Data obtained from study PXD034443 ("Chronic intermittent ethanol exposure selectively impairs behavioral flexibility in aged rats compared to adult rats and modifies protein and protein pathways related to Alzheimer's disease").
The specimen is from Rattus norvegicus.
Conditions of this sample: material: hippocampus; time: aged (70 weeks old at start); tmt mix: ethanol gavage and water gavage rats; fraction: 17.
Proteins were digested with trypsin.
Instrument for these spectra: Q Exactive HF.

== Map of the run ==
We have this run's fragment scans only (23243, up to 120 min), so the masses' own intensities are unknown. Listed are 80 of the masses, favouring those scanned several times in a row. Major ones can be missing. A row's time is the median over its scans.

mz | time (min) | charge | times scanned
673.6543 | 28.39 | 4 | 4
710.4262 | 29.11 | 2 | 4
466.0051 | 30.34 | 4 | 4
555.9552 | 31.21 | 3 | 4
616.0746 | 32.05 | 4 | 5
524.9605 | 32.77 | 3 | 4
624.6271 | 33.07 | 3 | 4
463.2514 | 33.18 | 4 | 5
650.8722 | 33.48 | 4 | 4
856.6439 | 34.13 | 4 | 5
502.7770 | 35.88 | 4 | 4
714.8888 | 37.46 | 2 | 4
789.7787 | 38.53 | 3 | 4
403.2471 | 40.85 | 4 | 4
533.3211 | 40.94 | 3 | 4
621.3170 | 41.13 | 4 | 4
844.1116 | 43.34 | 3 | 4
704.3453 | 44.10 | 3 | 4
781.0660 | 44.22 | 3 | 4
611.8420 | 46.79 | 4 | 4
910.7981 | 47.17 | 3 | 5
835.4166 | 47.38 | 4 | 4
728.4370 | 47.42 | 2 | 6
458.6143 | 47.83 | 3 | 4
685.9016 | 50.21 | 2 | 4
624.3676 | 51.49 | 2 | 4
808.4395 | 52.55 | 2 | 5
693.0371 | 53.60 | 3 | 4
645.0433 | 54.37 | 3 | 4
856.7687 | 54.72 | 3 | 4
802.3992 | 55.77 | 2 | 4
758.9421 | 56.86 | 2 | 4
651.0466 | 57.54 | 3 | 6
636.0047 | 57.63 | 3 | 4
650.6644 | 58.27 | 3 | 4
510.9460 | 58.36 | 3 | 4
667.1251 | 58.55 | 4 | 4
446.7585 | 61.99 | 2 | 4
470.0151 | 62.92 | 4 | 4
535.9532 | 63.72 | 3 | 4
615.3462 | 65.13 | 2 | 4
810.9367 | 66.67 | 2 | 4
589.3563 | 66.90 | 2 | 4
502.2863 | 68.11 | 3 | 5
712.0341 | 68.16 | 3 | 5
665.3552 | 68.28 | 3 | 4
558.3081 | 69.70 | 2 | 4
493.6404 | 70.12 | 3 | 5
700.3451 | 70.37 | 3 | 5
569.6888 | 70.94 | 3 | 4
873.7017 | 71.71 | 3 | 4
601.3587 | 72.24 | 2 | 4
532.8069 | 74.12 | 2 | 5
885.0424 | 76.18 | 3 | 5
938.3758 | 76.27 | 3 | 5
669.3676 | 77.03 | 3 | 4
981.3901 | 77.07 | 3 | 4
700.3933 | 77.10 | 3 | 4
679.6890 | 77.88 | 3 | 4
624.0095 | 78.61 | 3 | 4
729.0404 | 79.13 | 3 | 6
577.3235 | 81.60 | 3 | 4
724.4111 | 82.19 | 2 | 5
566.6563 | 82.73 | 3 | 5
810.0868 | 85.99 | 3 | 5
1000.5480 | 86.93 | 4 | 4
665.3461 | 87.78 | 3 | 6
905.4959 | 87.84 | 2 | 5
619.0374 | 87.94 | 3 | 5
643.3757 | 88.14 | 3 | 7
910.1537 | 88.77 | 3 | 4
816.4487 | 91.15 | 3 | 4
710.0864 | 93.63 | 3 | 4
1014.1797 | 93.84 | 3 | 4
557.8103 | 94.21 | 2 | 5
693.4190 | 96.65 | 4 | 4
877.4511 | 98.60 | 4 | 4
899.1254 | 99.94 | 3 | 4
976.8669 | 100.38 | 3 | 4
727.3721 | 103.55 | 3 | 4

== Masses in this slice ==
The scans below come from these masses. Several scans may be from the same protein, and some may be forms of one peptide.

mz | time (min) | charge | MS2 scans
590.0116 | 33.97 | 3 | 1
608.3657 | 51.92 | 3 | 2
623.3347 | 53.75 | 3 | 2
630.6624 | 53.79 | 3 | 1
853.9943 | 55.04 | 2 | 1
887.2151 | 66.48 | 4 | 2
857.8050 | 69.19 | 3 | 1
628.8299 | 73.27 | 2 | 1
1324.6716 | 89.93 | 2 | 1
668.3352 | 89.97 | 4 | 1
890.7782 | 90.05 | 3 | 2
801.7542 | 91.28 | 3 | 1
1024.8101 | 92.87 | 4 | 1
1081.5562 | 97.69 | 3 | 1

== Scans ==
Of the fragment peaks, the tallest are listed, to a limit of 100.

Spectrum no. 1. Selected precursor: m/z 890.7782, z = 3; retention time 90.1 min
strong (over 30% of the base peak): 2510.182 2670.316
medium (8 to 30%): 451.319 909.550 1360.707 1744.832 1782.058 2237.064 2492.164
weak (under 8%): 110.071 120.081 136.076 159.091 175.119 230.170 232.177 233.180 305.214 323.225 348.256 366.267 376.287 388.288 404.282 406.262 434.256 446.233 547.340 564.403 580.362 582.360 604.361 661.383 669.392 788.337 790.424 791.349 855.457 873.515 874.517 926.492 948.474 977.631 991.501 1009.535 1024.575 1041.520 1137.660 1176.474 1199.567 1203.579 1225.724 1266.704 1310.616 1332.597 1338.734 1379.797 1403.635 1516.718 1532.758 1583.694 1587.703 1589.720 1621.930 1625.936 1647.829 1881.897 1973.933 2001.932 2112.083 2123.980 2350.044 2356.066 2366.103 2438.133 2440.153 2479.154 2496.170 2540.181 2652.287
Assignment: not identified

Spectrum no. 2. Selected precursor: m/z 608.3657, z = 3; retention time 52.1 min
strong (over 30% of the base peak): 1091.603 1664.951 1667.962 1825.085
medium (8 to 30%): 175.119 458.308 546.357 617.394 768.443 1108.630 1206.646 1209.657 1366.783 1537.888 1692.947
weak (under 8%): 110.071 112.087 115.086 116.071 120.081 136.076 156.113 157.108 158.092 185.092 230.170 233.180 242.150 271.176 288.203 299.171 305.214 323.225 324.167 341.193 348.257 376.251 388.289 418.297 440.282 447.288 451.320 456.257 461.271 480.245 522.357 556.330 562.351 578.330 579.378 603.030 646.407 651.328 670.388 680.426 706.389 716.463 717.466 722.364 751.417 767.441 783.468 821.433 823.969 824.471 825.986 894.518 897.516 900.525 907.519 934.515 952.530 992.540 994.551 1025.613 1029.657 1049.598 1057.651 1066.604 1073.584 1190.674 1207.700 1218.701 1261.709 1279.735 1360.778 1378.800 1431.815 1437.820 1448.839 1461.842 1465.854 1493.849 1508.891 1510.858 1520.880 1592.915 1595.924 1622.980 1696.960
Assignment: (tmtpro)-AAVAVPSRPPDAVLR
Estimated probability: 99%
Interpreted peaks: 112.09 imm. R-17, 157.11 y1-18, 158.09 y1-17, 175.12 y1, 271.18 y2-17, 288.20 y2, 305.21 intact tag, 348.26 a1, 376.25 b1, 447.29 b2, 458.31 y4, 546.36 b3, 617.39 b4, 670.39 y6, 716.46 b5, 767.44 y7, 768.44 b13^2

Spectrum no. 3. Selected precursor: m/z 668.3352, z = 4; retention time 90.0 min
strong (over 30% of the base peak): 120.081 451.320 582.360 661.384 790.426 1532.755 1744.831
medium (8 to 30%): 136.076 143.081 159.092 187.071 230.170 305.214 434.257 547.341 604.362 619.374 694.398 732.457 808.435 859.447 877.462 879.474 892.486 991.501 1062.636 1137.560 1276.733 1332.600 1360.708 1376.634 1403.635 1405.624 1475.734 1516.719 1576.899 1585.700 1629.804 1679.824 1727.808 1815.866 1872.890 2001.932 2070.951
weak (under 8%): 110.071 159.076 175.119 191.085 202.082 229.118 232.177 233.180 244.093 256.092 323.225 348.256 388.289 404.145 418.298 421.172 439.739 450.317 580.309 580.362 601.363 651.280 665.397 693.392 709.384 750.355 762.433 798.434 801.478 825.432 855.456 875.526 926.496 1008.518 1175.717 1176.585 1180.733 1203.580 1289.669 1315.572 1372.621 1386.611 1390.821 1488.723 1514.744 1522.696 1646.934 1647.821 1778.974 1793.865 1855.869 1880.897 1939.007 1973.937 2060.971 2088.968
Assignment: (tmtpro)-ELGGESNFGDALLDAGESMK(tmtpro) and a sodium ion in place of a proton (+21.982 Da), position not fixed by the fragments
Estimated probability: 90%
Interpreted peaks: 120.08 imm. F, 159.08 int(GE-28), 187.07 int(GE), 202.08 int(SN), 229.12 int(LD), 244.09 int(GGE), 305.21 intact tag, 434.26 b1, 451.32 y1, 547.34 b2, 582.36 y2, 604.36 b3, 661.38 b4, 762.43 a5, 790.43 b5, 798.43 y4, 855.46 y5, 859.45 b6-18, 877.46 b6, 926.50 y6, 991.50 b7, 1315.57 b10-17, 1332.60 b10, 1386.61 b11-17, 1403.64 b11, 1475.73 y11, 1488.72 a12, 1514.74 y12-18, 1516.72 b12, 1532.76 y12, 1629.80 b13, 1679.82 y13, 1727.81 b14-17, 1744.83 b14, 1793.87 y14, 1815.87 b15, 1855.87 b16-17, 1872.89 b16, 1880.90 y15, 1973.94 a17, 2001.93 b17, 2060.97 a18, 2070.95 b18-18, 2088.97 b18

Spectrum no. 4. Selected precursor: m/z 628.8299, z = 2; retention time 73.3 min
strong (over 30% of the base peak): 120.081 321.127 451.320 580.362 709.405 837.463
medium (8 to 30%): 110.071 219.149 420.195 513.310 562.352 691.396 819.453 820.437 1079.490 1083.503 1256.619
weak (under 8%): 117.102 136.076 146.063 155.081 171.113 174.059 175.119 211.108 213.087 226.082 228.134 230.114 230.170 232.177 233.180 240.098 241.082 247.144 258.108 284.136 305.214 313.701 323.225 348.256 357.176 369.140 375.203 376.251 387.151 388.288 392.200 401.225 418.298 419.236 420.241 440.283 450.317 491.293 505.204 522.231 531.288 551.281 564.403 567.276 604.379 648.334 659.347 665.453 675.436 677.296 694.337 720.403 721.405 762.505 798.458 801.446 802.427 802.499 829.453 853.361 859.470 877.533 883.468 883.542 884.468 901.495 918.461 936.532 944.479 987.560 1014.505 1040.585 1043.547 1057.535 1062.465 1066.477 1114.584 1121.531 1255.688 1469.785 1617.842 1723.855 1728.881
Assignment: (ac)-MFVQEEK(tmtpro)
Estimated probability: 99%
Interpreted peaks: 120.08 imm. F, 146.06 a1, 174.06 b1, 219.15 int(FV-28), 228.13 int(VQ), 230.11 int(QE-28), 240.10 int(QE-18), 247.14 int(FV), 258.11 int(QE), 305.21 intact tag, 321.13 b2, 357.18 int(VQE), 369.14 int(QEE-18), 375.20 int(FVQ), 387.15 int(QEE), 392.20 a3, 419.24 y4^2, 420.20 b3, 451.32 y1, 562.35 y2-18, 580.36 y2, 677.30 b5, 691.40 y3-18, 709.41 y3, 819.45 y4-18, 820.44 y4-17, 837.46 y4, 936.53 y5

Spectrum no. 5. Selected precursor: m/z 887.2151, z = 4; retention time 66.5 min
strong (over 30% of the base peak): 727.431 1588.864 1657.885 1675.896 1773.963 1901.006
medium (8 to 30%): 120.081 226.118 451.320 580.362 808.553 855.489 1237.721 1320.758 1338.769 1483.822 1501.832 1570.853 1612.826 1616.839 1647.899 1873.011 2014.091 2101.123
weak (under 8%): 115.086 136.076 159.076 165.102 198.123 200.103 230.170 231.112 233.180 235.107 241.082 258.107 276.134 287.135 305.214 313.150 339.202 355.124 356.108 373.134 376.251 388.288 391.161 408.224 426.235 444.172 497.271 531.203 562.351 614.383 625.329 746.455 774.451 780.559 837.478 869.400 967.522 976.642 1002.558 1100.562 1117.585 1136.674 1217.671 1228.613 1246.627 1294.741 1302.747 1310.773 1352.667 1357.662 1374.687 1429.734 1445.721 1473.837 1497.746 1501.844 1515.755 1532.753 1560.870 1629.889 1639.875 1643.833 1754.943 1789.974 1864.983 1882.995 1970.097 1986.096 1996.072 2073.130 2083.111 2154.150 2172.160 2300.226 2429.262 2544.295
Assignment: (tmtpro)-AK(tmtpro)PAC(cam)TTYSSPQLSAQEDFQFEK(tmtpro)
Estimated probability: 99%
Interpreted peaks: 120.08 imm. F, 136.08 imm. Y, 159.08 int(SA), 198.12 int(PQ-28), 200.10 int(AQ), 226.12 int(PQ), 258.11 int(QE), 276.13 int(FQ), 287.14 int(SAQ), 305.21 intact tag, 313.15 int(SPQ), 339.20 int(PQL), 355.12 int(QED-18), 373.13 int(QED), 376.25 b1, 391.16 int(DFQ), 426.24 int(SPQL), 444.17 int(AQED), 451.32 y1, 497.27 int(PQLSA), 562.35 y2-18, 580.36 y2, 625.33 int(PQLSAQ), 727.43 y3, 780.56 a2, 808.55 b2, 837.48 y4-18, 855.49 y4, 976.64 b4, 1002.56 y5, 1100.56 y6-17, 1117.59 y6, 1136.67 b5, 1228.61 y7-18, 1237.72 b6, 1246.63 y7, 1310.77 a7, 1320.76 b7-18, 1338.77 b7, 1357.66 y8-17, 1374.69 y8, 1445.72 y9, 1473.84 a8, 1483.82 b8-18, 1501.83 b8, 1532.75 y10, 1560.87 a9, 1570.85 b9-18, 1588.86 b9, 1647.90 a10, 1657.89 b10-18, 1675.90 b10, 1754.94 b11-18, 1873.01 a12, 1883.00 b12-18, 1901.01 b12, 1986.10 a13, 1996.07 b13-18, 2014.09 b13, 2073.13 a14, 2083.11 b14-18, 2101.12 b14, 2154.15 b15-18, 2172.16 b15, 2300.23 b16, 2429.26 b17, 2544.30 b18

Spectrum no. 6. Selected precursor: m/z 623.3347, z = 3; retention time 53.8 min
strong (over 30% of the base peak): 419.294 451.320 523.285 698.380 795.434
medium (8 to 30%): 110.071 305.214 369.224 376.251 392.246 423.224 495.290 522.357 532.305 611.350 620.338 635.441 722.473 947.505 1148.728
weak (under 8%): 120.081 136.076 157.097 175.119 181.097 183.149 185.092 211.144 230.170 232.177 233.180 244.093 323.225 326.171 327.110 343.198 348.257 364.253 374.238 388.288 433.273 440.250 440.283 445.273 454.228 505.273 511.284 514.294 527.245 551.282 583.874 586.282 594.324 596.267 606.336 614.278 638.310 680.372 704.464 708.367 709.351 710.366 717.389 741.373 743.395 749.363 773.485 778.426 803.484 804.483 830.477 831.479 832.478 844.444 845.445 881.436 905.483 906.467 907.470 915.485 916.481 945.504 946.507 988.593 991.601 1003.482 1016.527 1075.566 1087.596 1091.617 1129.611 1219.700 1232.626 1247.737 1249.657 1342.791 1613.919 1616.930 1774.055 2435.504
Assignment: (tmtpro)-SMPPLDQPSC(cam)K(tmtpro)
Estimated probability: 99%
Interpreted peaks: 157.10 int(PS-28), 183.15 int(PL-28), 185.09 int(PS), 211.14 int(PL), 244.09 int(DQ), 305.21 intact tag, 326.17 int(PLD), 364.25 a1, 392.25 b1, 423.22 int(PPLD), 451.32 y1, 454.23 int(PLDQ), 495.29 a2, 505.27 b2-18, 523.29 b2, 551.28 int(PPLDQ), 594.32 y2-17, 611.35 y2, 620.34 b3, 638.31 int(PLDQPS), 680.37 y3-18, 698.38 y3, 717.39 b4, 795.43 y4, 830.48 b5, 905.48 y5-18, 906.47 y5-17, 945.50 b6

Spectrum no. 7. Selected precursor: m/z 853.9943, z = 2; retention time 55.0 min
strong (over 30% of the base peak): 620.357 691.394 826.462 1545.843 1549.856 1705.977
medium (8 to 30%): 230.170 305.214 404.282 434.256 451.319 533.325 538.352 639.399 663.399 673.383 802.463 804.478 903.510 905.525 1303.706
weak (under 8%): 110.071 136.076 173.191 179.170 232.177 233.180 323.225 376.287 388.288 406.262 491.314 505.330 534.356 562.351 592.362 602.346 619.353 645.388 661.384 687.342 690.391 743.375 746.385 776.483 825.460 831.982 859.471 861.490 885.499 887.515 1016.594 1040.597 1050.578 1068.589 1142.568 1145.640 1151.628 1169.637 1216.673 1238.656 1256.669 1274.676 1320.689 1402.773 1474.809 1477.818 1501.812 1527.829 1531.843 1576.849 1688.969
Assignment: unknown

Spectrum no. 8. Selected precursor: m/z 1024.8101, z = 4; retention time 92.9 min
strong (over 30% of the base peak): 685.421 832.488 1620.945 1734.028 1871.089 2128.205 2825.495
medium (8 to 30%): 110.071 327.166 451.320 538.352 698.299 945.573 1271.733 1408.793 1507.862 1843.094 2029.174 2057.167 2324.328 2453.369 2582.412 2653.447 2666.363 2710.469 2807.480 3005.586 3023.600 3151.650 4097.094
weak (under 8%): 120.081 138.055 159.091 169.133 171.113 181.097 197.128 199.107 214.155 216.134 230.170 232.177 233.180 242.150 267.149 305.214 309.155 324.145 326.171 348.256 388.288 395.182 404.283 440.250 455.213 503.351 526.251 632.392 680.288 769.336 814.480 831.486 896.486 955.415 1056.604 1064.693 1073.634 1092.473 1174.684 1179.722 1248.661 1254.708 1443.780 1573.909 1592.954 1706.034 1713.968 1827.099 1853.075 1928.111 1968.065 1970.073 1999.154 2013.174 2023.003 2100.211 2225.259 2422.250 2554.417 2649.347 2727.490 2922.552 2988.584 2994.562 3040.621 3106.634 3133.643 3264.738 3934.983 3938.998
Assignment: (tmtpro)-VVEK(tmtpro)DNDVLLHWAPVEEAGDPTQIFFSK(tmtpro)
Estimated probability: 99%
Interpreted peaks: 110.07 imm. H, 120.08 imm. F, 159.09 imm. W, 169.13 int(PV-28), 171.11 int(PT-28), 181.10 int(PT-18), 197.13 int(PV), 199.11 int(PT), 214.16 int(QI-28), 242.15 int(QI), 305.21 intact tag, 309.16 int(PTQ-18), 324.15 int(HW), 326.17 int(PVE), 327.17 int(PTQ), 395.18 int(HWA), 404.28 b1, 440.25 int(PTQI), 451.32 y1, 455.21 int(PVEE), 503.35 b2, 526.25 int(PVEEA), 538.35 y2, 632.39 b3, 685.42 y3, 814.48 y4-18, 832.49 y4, 945.57 y5, 1056.60 y6-17, 1064.69 b4, 1073.63 y6, 1174.68 y7, 1179.72 b5, 1254.71 y8-17, 1271.73 y8, 1408.79 b7, 1443.78 y10, 1507.86 b8, 1592.95 a9, 1620.95 b9, 1706.03 a10, 1734.03 b10, 1843.09 a11, 1853.08 b11-18, 1871.09 b11, 2029.17 a12, 2057.17 b12, 2100.21 a13, 2128.21 b13, 2225.26 b14, 2324.33 b15, 2453.37 b16, 2554.42 a17, 2582.41 b17, 2653.45 b18, 2710.47 b19, 2807.48 b20-18, 2825.50 b20, 2922.55 b21, 3005.59 b22-18, 3023.60 b22, 3133.64 b23-18, 3151.65 b23, 3264.74 b24

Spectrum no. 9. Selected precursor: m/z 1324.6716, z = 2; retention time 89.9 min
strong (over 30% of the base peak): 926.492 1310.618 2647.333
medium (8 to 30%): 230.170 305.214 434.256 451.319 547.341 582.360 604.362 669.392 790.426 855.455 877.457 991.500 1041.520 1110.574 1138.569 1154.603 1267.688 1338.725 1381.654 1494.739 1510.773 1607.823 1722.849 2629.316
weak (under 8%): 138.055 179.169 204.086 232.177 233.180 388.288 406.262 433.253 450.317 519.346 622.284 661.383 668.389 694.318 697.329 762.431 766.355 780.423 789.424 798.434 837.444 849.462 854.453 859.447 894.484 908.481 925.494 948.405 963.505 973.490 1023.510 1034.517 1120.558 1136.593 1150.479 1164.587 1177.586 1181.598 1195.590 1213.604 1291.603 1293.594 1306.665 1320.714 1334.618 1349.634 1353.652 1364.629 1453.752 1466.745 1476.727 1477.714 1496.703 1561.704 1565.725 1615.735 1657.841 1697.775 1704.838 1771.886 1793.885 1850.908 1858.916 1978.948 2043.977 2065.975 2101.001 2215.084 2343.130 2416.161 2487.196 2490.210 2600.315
Compared with scan 3, this peptide measures about 21.98 Da lighter. The peaks in common include scan 3's b5, b6, b7, y1, y2, y4, y5 and y6. Shifted by that mass: scan 3's b10 to 1310.62, b11 to 1381.65, b12 to 1494.74, b13 to 1607.82, b14 to 1722.85.
Assignment: (tmtpro)-ELGGESNFGDALLDAGESMK(tmtpro)
Estimated probability: 99%
Interpreted peaks: 305.21 intact tag, 406.26 a1, 434.26 b1, 451.32 y1, 519.35 a2, 547.34 b2, 582.36 y2, 604.36 b3, 661.38 b4, 669.39 y3, 762.43 a5, 780.42 y4-18, 790.43 b5, 798.43 y4, 837.44 y5-18, 849.46 a6, 855.46 y5, 859.45 b6-18, 877.46 b6, 908.48 y6-18, 926.49 y6, 963.51 a7, 973.49 b7-18, 991.50 b7, 1023.51 y7-18, 1041.52 y7, 1110.57 a8, 1120.56 b8-18, 1136.59 y8-18, 1138.57 b8, 1154.60 y8, 1177.59 b9-18, 1195.59 b9, 1267.69 y9, 1293.59 b10-17, 1310.62 b10, 1320.71 y10-18, 1338.73 y10, 1353.65 a11, 1364.63 b11-17, 1381.65 b11, 1453.75 y11, 1466.75 a12, 1476.73 b12-18, 1477.71 b12-17, 1494.74 b12, 1510.77 y12, 1607.82 b13, 1657.84 y13, 1704.84 b14-18, 1722.85 b14, 1771.89 y14, 1793.89 b15, 1850.91 b16, 1858.92 y15, 2215.08 y19

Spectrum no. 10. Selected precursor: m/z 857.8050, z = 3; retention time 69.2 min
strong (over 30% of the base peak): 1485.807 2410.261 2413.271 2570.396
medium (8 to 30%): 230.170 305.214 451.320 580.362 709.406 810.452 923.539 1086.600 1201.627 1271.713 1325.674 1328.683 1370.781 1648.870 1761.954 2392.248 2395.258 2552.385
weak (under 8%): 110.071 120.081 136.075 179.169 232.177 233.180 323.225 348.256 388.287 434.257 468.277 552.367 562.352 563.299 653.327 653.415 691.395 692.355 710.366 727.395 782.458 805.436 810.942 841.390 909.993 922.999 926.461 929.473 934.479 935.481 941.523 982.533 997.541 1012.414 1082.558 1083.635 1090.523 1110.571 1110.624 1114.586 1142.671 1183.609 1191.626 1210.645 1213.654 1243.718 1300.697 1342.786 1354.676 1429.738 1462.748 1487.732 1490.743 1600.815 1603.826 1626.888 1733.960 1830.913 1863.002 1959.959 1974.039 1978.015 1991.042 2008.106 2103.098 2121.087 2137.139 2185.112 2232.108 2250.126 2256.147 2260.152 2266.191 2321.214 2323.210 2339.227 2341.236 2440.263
Assignment: (tmtpro)-EEFK(tmtpro)EVDYLTEEK(tmtpro)
Estimated probability: 99%
Interpreted peaks: 120.08 imm. F, 136.08 imm. Y, 305.21 intact tag, 434.26 b1, 451.32 y1, 562.35 y2-18, 563.30 b2, 580.36 y2, 691.40 y3-18, 692.36 b3-18, 709.41 y3, 710.37 b3, 810.45 y4, 923.00 b10-18^2, 923.54 y5, 1086.60 y6, 1142.67 b4, 1183.61 y7-18, 1201.63 y7, 1243.72 a5, 1271.71 b5, 1300.70 y8, 1342.79 a6, 1370.78 b6, 1429.74 y9, 1485.81 b7, 1648.87 b8, 1733.96 a9, 1761.95 b9, 1863.00 b10, 1974.04 b11-18, 2121.09 b12

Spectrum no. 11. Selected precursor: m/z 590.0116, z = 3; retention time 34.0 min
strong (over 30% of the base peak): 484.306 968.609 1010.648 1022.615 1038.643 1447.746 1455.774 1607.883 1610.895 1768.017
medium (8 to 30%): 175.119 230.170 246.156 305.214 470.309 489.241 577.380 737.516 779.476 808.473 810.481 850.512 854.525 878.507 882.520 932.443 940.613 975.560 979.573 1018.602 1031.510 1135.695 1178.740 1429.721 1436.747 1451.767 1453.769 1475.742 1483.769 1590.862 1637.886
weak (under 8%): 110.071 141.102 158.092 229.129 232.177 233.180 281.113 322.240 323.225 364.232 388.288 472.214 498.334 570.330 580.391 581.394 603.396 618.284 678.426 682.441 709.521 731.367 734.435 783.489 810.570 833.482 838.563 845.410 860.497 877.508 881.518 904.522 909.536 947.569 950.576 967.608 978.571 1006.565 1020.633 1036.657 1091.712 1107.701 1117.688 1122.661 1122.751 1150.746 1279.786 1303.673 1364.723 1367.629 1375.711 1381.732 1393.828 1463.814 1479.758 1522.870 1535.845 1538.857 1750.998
Assignment: (tmtpro)-K(tmtpro)VSNLENEAR
Estimated probability: 90%
Interpreted peaks: 158.09 y1-17, 175.12 y1, 229.13 y2-17, 246.16 y2, 305.21 intact tag, 472.21 y4-17, 489.24 y4, 618.28 y5, 709.52 a1, 731.37 y6, 737.52 b1, 845.41 y7, 932.44 y8, 1020.63 b4-17, 1031.51 y9, 1122.75 a5, 1150.75 b5, 1279.79 b6, 1393.83 b7, 1522.87 b8, 1768.02 precursor

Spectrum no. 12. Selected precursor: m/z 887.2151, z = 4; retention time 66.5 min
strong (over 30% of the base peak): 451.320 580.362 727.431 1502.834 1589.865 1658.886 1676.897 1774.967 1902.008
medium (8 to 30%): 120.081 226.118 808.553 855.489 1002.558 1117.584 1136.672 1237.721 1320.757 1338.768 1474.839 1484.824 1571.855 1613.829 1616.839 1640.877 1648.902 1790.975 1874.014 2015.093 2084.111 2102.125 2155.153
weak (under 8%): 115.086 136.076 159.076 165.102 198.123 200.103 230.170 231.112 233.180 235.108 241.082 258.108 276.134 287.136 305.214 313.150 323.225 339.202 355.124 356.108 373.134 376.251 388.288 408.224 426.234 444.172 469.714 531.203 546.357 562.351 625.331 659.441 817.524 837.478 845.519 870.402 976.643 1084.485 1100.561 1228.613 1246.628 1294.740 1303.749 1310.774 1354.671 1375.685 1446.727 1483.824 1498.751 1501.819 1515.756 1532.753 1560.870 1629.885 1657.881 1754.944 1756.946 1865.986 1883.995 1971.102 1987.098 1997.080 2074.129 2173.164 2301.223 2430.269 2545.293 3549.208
Same precursor as scan 5 and at about the same time. Recurring here: scan 5's y1, y2, y3, y4, y5, y6, y7 and y10.
Assignment: (tmtpro)-AK(tmtpro)PAC(cam)TTYSSPQLSAQEDFQFEK(tmtpro)
Estimated probability: 99%
Interpreted peaks: 120.08 imm. F, 136.08 imm. Y, 159.08 int(SA), 198.12 int(PQ-28), 200.10 int(AQ), 226.12 int(PQ), 258.11 int(QE), 276.13 int(FQ), 287.14 int(SAQ), 305.21 intact tag, 313.15 int(SPQ), 339.20 int(PQL), 355.12 int(QED-18), 373.13 int(QED), 376.25 b1, 426.23 int(SPQL), 444.17 int(AQED), 451.32 y1, 562.35 y2-18, 580.36 y2, 625.33 int(PQLSAQ), 727.43 y3, 808.55 b2, 837.48 y4-18, 855.49 y4, 976.64 b4, 1002.56 y5, 1100.56 y6-17, 1117.58 y6, 1136.67 b5, 1228.61 y7-18, 1237.72 b6, 1246.63 y7, 1310.77 a7, 1320.76 b7-18, 1338.77 b7, 1483.82 b8-18, 1501.82 b8, 1532.75 y10, 1657.88 b10-18, 1754.94 b11-18, 1884.00 b12-17, 1997.08 b13-17, 2084.11 b14-17

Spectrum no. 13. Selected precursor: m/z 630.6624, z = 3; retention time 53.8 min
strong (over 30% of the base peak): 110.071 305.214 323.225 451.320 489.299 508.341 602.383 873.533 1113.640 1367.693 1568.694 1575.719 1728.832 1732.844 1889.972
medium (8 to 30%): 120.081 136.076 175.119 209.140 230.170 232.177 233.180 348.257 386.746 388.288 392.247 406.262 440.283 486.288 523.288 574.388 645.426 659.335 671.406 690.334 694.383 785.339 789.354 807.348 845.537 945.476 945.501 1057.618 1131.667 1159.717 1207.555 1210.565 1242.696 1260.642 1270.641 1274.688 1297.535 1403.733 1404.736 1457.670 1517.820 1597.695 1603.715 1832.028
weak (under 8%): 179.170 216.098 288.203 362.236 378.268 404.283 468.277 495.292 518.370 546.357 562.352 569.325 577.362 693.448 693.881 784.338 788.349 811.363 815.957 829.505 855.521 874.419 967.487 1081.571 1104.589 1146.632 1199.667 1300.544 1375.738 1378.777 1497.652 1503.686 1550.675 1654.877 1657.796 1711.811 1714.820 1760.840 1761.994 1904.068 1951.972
Assignment: (tmtpro)-SMPPLDQPSC(cam)K(tmtpro), carrying a sodium ion in place of a proton (+21.982 Da) at an undetermined site
Estimated probability: 35%
Interpreted peaks: 305.21 intact tag, 392.25 b1, 451.32 y1, 495.29 a2, 523.29 b2, 967.49 b6, 1270.64 y8, 1367.69 y9, 1889.97 precursor

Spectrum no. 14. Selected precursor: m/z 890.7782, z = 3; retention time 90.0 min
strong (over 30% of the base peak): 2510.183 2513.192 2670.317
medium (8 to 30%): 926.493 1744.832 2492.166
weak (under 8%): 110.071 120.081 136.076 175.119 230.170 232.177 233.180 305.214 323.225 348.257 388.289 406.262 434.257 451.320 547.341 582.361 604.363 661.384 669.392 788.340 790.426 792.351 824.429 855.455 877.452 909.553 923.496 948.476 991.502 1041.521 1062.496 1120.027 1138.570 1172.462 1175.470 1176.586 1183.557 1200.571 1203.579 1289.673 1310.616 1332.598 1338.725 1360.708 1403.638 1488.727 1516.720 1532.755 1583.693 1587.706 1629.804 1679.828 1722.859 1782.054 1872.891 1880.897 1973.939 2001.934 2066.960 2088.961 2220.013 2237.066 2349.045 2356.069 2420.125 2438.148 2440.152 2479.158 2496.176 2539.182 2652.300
The same neutral mass as scan 3, at another charge and at about the same time. Recurring here: that scan's b18, y1, y2, y5, y6, y12, y13 and y15.
Assignment: (tmtpro)-ELGGESNFGDALLDAGESMK(tmtpro) plus a sodium ion in place of a proton (+21.982 Da), site not determined
Estimated probability: 90%
Interpreted peaks: 120.08 imm. F, 305.21 intact tag, 406.26 a1, 434.26 b1, 451.32 y1, 547.34 b2, 582.36 y2, 604.36 b3, 661.38 b4, 669.39 y3, 790.43 b5, 855.46 y5, 877.45 b6, 926.49 y6, 991.50 b7, 1041.52 y7, 1062.50 y18^2, 1138.57 b8, 1332.60 b10, 1338.73 y10, 1403.64 b11, 1488.73 a12, 1516.72 b12, 1532.76 y12, 1629.80 b13, 1679.83 y13, 1744.83 b14, 1872.89 b16, 1880.90 y15, 1973.94 a17, 2001.93 b17, 2066.96 y17, 2088.96 b18, 2220.01 b19, 2237.07 y19, 2670.32 precursor

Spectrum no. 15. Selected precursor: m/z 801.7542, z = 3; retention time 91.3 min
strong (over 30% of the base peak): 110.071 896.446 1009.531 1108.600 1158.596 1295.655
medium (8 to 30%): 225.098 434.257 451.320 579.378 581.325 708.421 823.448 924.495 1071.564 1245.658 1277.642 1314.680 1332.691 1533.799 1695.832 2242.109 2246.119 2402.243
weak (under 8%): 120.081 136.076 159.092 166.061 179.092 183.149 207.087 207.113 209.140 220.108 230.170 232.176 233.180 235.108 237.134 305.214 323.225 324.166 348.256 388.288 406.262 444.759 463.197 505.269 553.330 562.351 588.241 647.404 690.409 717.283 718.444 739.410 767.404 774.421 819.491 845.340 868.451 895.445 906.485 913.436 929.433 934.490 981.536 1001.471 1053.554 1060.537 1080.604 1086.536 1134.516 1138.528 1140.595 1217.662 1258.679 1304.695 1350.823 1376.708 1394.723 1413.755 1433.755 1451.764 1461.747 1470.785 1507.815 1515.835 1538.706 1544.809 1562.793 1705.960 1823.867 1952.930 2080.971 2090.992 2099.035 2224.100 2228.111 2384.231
Assignment: (tmtpro)-EFWEIVHSFTDEQK(tmtpro)
Estimated probability: 99%
Interpreted peaks: 110.07 imm. H, 120.08 imm. F, 159.09 imm. W, 207.09 int(HS-18), 207.11 int(SF-28), 209.14 int(VH-28), 225.10 int(HS), 235.11 int(SF), 237.13 int(VH), 305.21 intact tag, 324.17 int(VHS), 406.26 a1, 434.26 b1, 451.32 y1, 463.20 int(FWE), 553.33 a2, 562.35 y2-17, 579.38 y2, 581.33 b2, 690.41 y3-18, 708.42 y3, 739.41 a3, 767.40 b3, 823.45 y4, 868.45 a4, 896.45 b4, 906.49 y5-18, 924.50 y5, 981.54 a5, 1009.53 b5, 1053.55 y6-18, 1071.56 y6, 1080.60 a6, 1108.60 b6, 1140.60 y7-18, 1158.60 y7, 1217.66 a7, 1245.66 b7, 1277.64 y8-18, 1295.66 y8, 1304.70 a8, 1314.68 b8-18, 1332.69 b8, 1376.71 y9-18, 1394.72 y9, 1461.75 b9-18, 1507.82 y10, 1562.79 b10-18, 1695.83 b11, 1952.93 b13

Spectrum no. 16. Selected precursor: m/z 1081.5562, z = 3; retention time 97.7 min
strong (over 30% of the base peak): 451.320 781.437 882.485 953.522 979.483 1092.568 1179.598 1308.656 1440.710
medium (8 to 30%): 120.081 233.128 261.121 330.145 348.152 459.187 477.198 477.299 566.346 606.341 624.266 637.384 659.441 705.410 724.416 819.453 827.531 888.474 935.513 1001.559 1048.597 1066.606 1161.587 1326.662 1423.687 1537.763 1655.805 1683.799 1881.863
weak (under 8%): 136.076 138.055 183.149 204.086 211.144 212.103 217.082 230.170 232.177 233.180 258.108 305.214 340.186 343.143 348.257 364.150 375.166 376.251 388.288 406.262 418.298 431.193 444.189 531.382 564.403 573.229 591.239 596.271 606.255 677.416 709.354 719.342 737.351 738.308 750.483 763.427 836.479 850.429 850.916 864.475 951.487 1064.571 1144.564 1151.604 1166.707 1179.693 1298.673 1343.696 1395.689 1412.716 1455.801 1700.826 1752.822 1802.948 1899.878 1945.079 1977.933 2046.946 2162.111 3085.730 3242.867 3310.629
Assignment: (tmtpro)-TAEVNC(cam)LSFNPYSEFILATGSADK(tmtpro)
Estimated probability: 99%
Interpreted peaks: 120.08 imm. F, 136.08 imm. Y, 212.10 int(NP), 217.08 int(SE), 233.13 int(PY-28), 261.12 int(PY), 305.21 intact tag, 364.15 int(SEF), 375.17 int(NPY), 406.26 b1, 451.32 y1, 477.20 int(PYSE), 477.30 b2, 566.35 y2, 606.34 b3, 624.27 int(PYSEF), 637.38 y3, 677.42 a4, 705.41 b4, 724.42 y4, 737.35 int(PYSEFI), 763.43 y5-18, 781.44 y5, 819.45 b5, 864.48 y6-18, 882.49 y6, 935.51 y7-18, 951.49 a6, 953.52 y7, 979.48 b6, 1048.60 y8-18, 1064.57 a7, 1066.61 y8, 1092.57 b7, 1151.60 a8, 1161.59 b8-18, 1179.60 b8, 1179.69 y9, 1298.67 a9, 1308.66 b9-18, 1326.66 b9, 1412.72 a10, 1423.69 b10-17, 1440.71 b10, 1455.80 y11, 1537.76 b11, 1683.80 b12-17, 1700.83 b12, 1802.95 y14, 1899.88 b14-17, 2046.95 b15-17

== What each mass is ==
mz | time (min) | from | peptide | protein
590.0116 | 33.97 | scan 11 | (tmtpro)-K(tmtpro)VSNLENEAR | Lamc1
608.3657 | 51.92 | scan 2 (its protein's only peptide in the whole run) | (tmtpro)-AAVAVPSRPPDAVLR | Hsd17b4 (rests on one peptide)
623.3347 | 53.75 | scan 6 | (tmtpro)-SMPPLDQPSC(cam)K(tmtpro) | Sh3gl1
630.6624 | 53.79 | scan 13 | (tmtpro)-SMPPLDQPSC(cam)K(tmtpro) with a sodium ion in place of a proton (+21.982 Da); the site is not settled (only a guess) | Sh3gl1, if the peptide is right
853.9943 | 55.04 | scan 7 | unassigned | -
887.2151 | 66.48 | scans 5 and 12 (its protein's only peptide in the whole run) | (tmtpro)-AK(tmtpro)PAC(cam)TTYSSPQLSAQEDFQFEK(tmtpro) | Meak7 (rests on one peptide)
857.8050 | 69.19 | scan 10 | (tmtpro)-EEFK(tmtpro)EVDYLTEEK(tmtpro) | Ube3a
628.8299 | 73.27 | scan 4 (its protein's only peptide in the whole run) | (ac)-MFVQEEK(tmtpro) | Ubac1 (rests on one peptide)
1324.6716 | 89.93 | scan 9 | (tmtpro)-ELGGESNFGDALLDAGESMK(tmtpro) | Sh3gl1
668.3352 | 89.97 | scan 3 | (tmtpro)-ELGGESNFGDALLDAGESMK(tmtpro) and a sodium ion in place of a proton (+21.982 Da), position not fixed by the fragments | Sh3gl1
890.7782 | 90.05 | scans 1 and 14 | (tmtpro)-ELGGESNFGDALLDAGESMK(tmtpro) with a sodium ion in place of a proton (+21.982 Da) (unlocalised) | Sh3gl1
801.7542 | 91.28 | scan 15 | (tmtpro)-EFWEIVHSFTDEQK(tmtpro) | Ube3a
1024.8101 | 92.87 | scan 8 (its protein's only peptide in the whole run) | (tmtpro)-VVEK(tmtpro)DNDVLLHWAPVEEAGDPTQIFFSK(tmtpro) | Tbc1d17 (rests on one peptide)
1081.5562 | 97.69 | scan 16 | (tmtpro)-TAEVNC(cam)LSFNPYSEFILATGSADK(tmtpro) | Rbbp7

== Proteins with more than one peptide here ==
- Scans 3, 6, 9 and 14: 2 peptides of Endophilin-A2 (Sh3gl1, O35964). These scans cover residues 103-122 and 302-312 of its 368 residues. Scan 13 may belong here too.
- Scans 10 and 15: 2 peptides of Ubiquitin-protein ligase E3A (Ube3a, A0ABK0L068). These scans cover residues 113-125 and 782-795 of its 868 residues.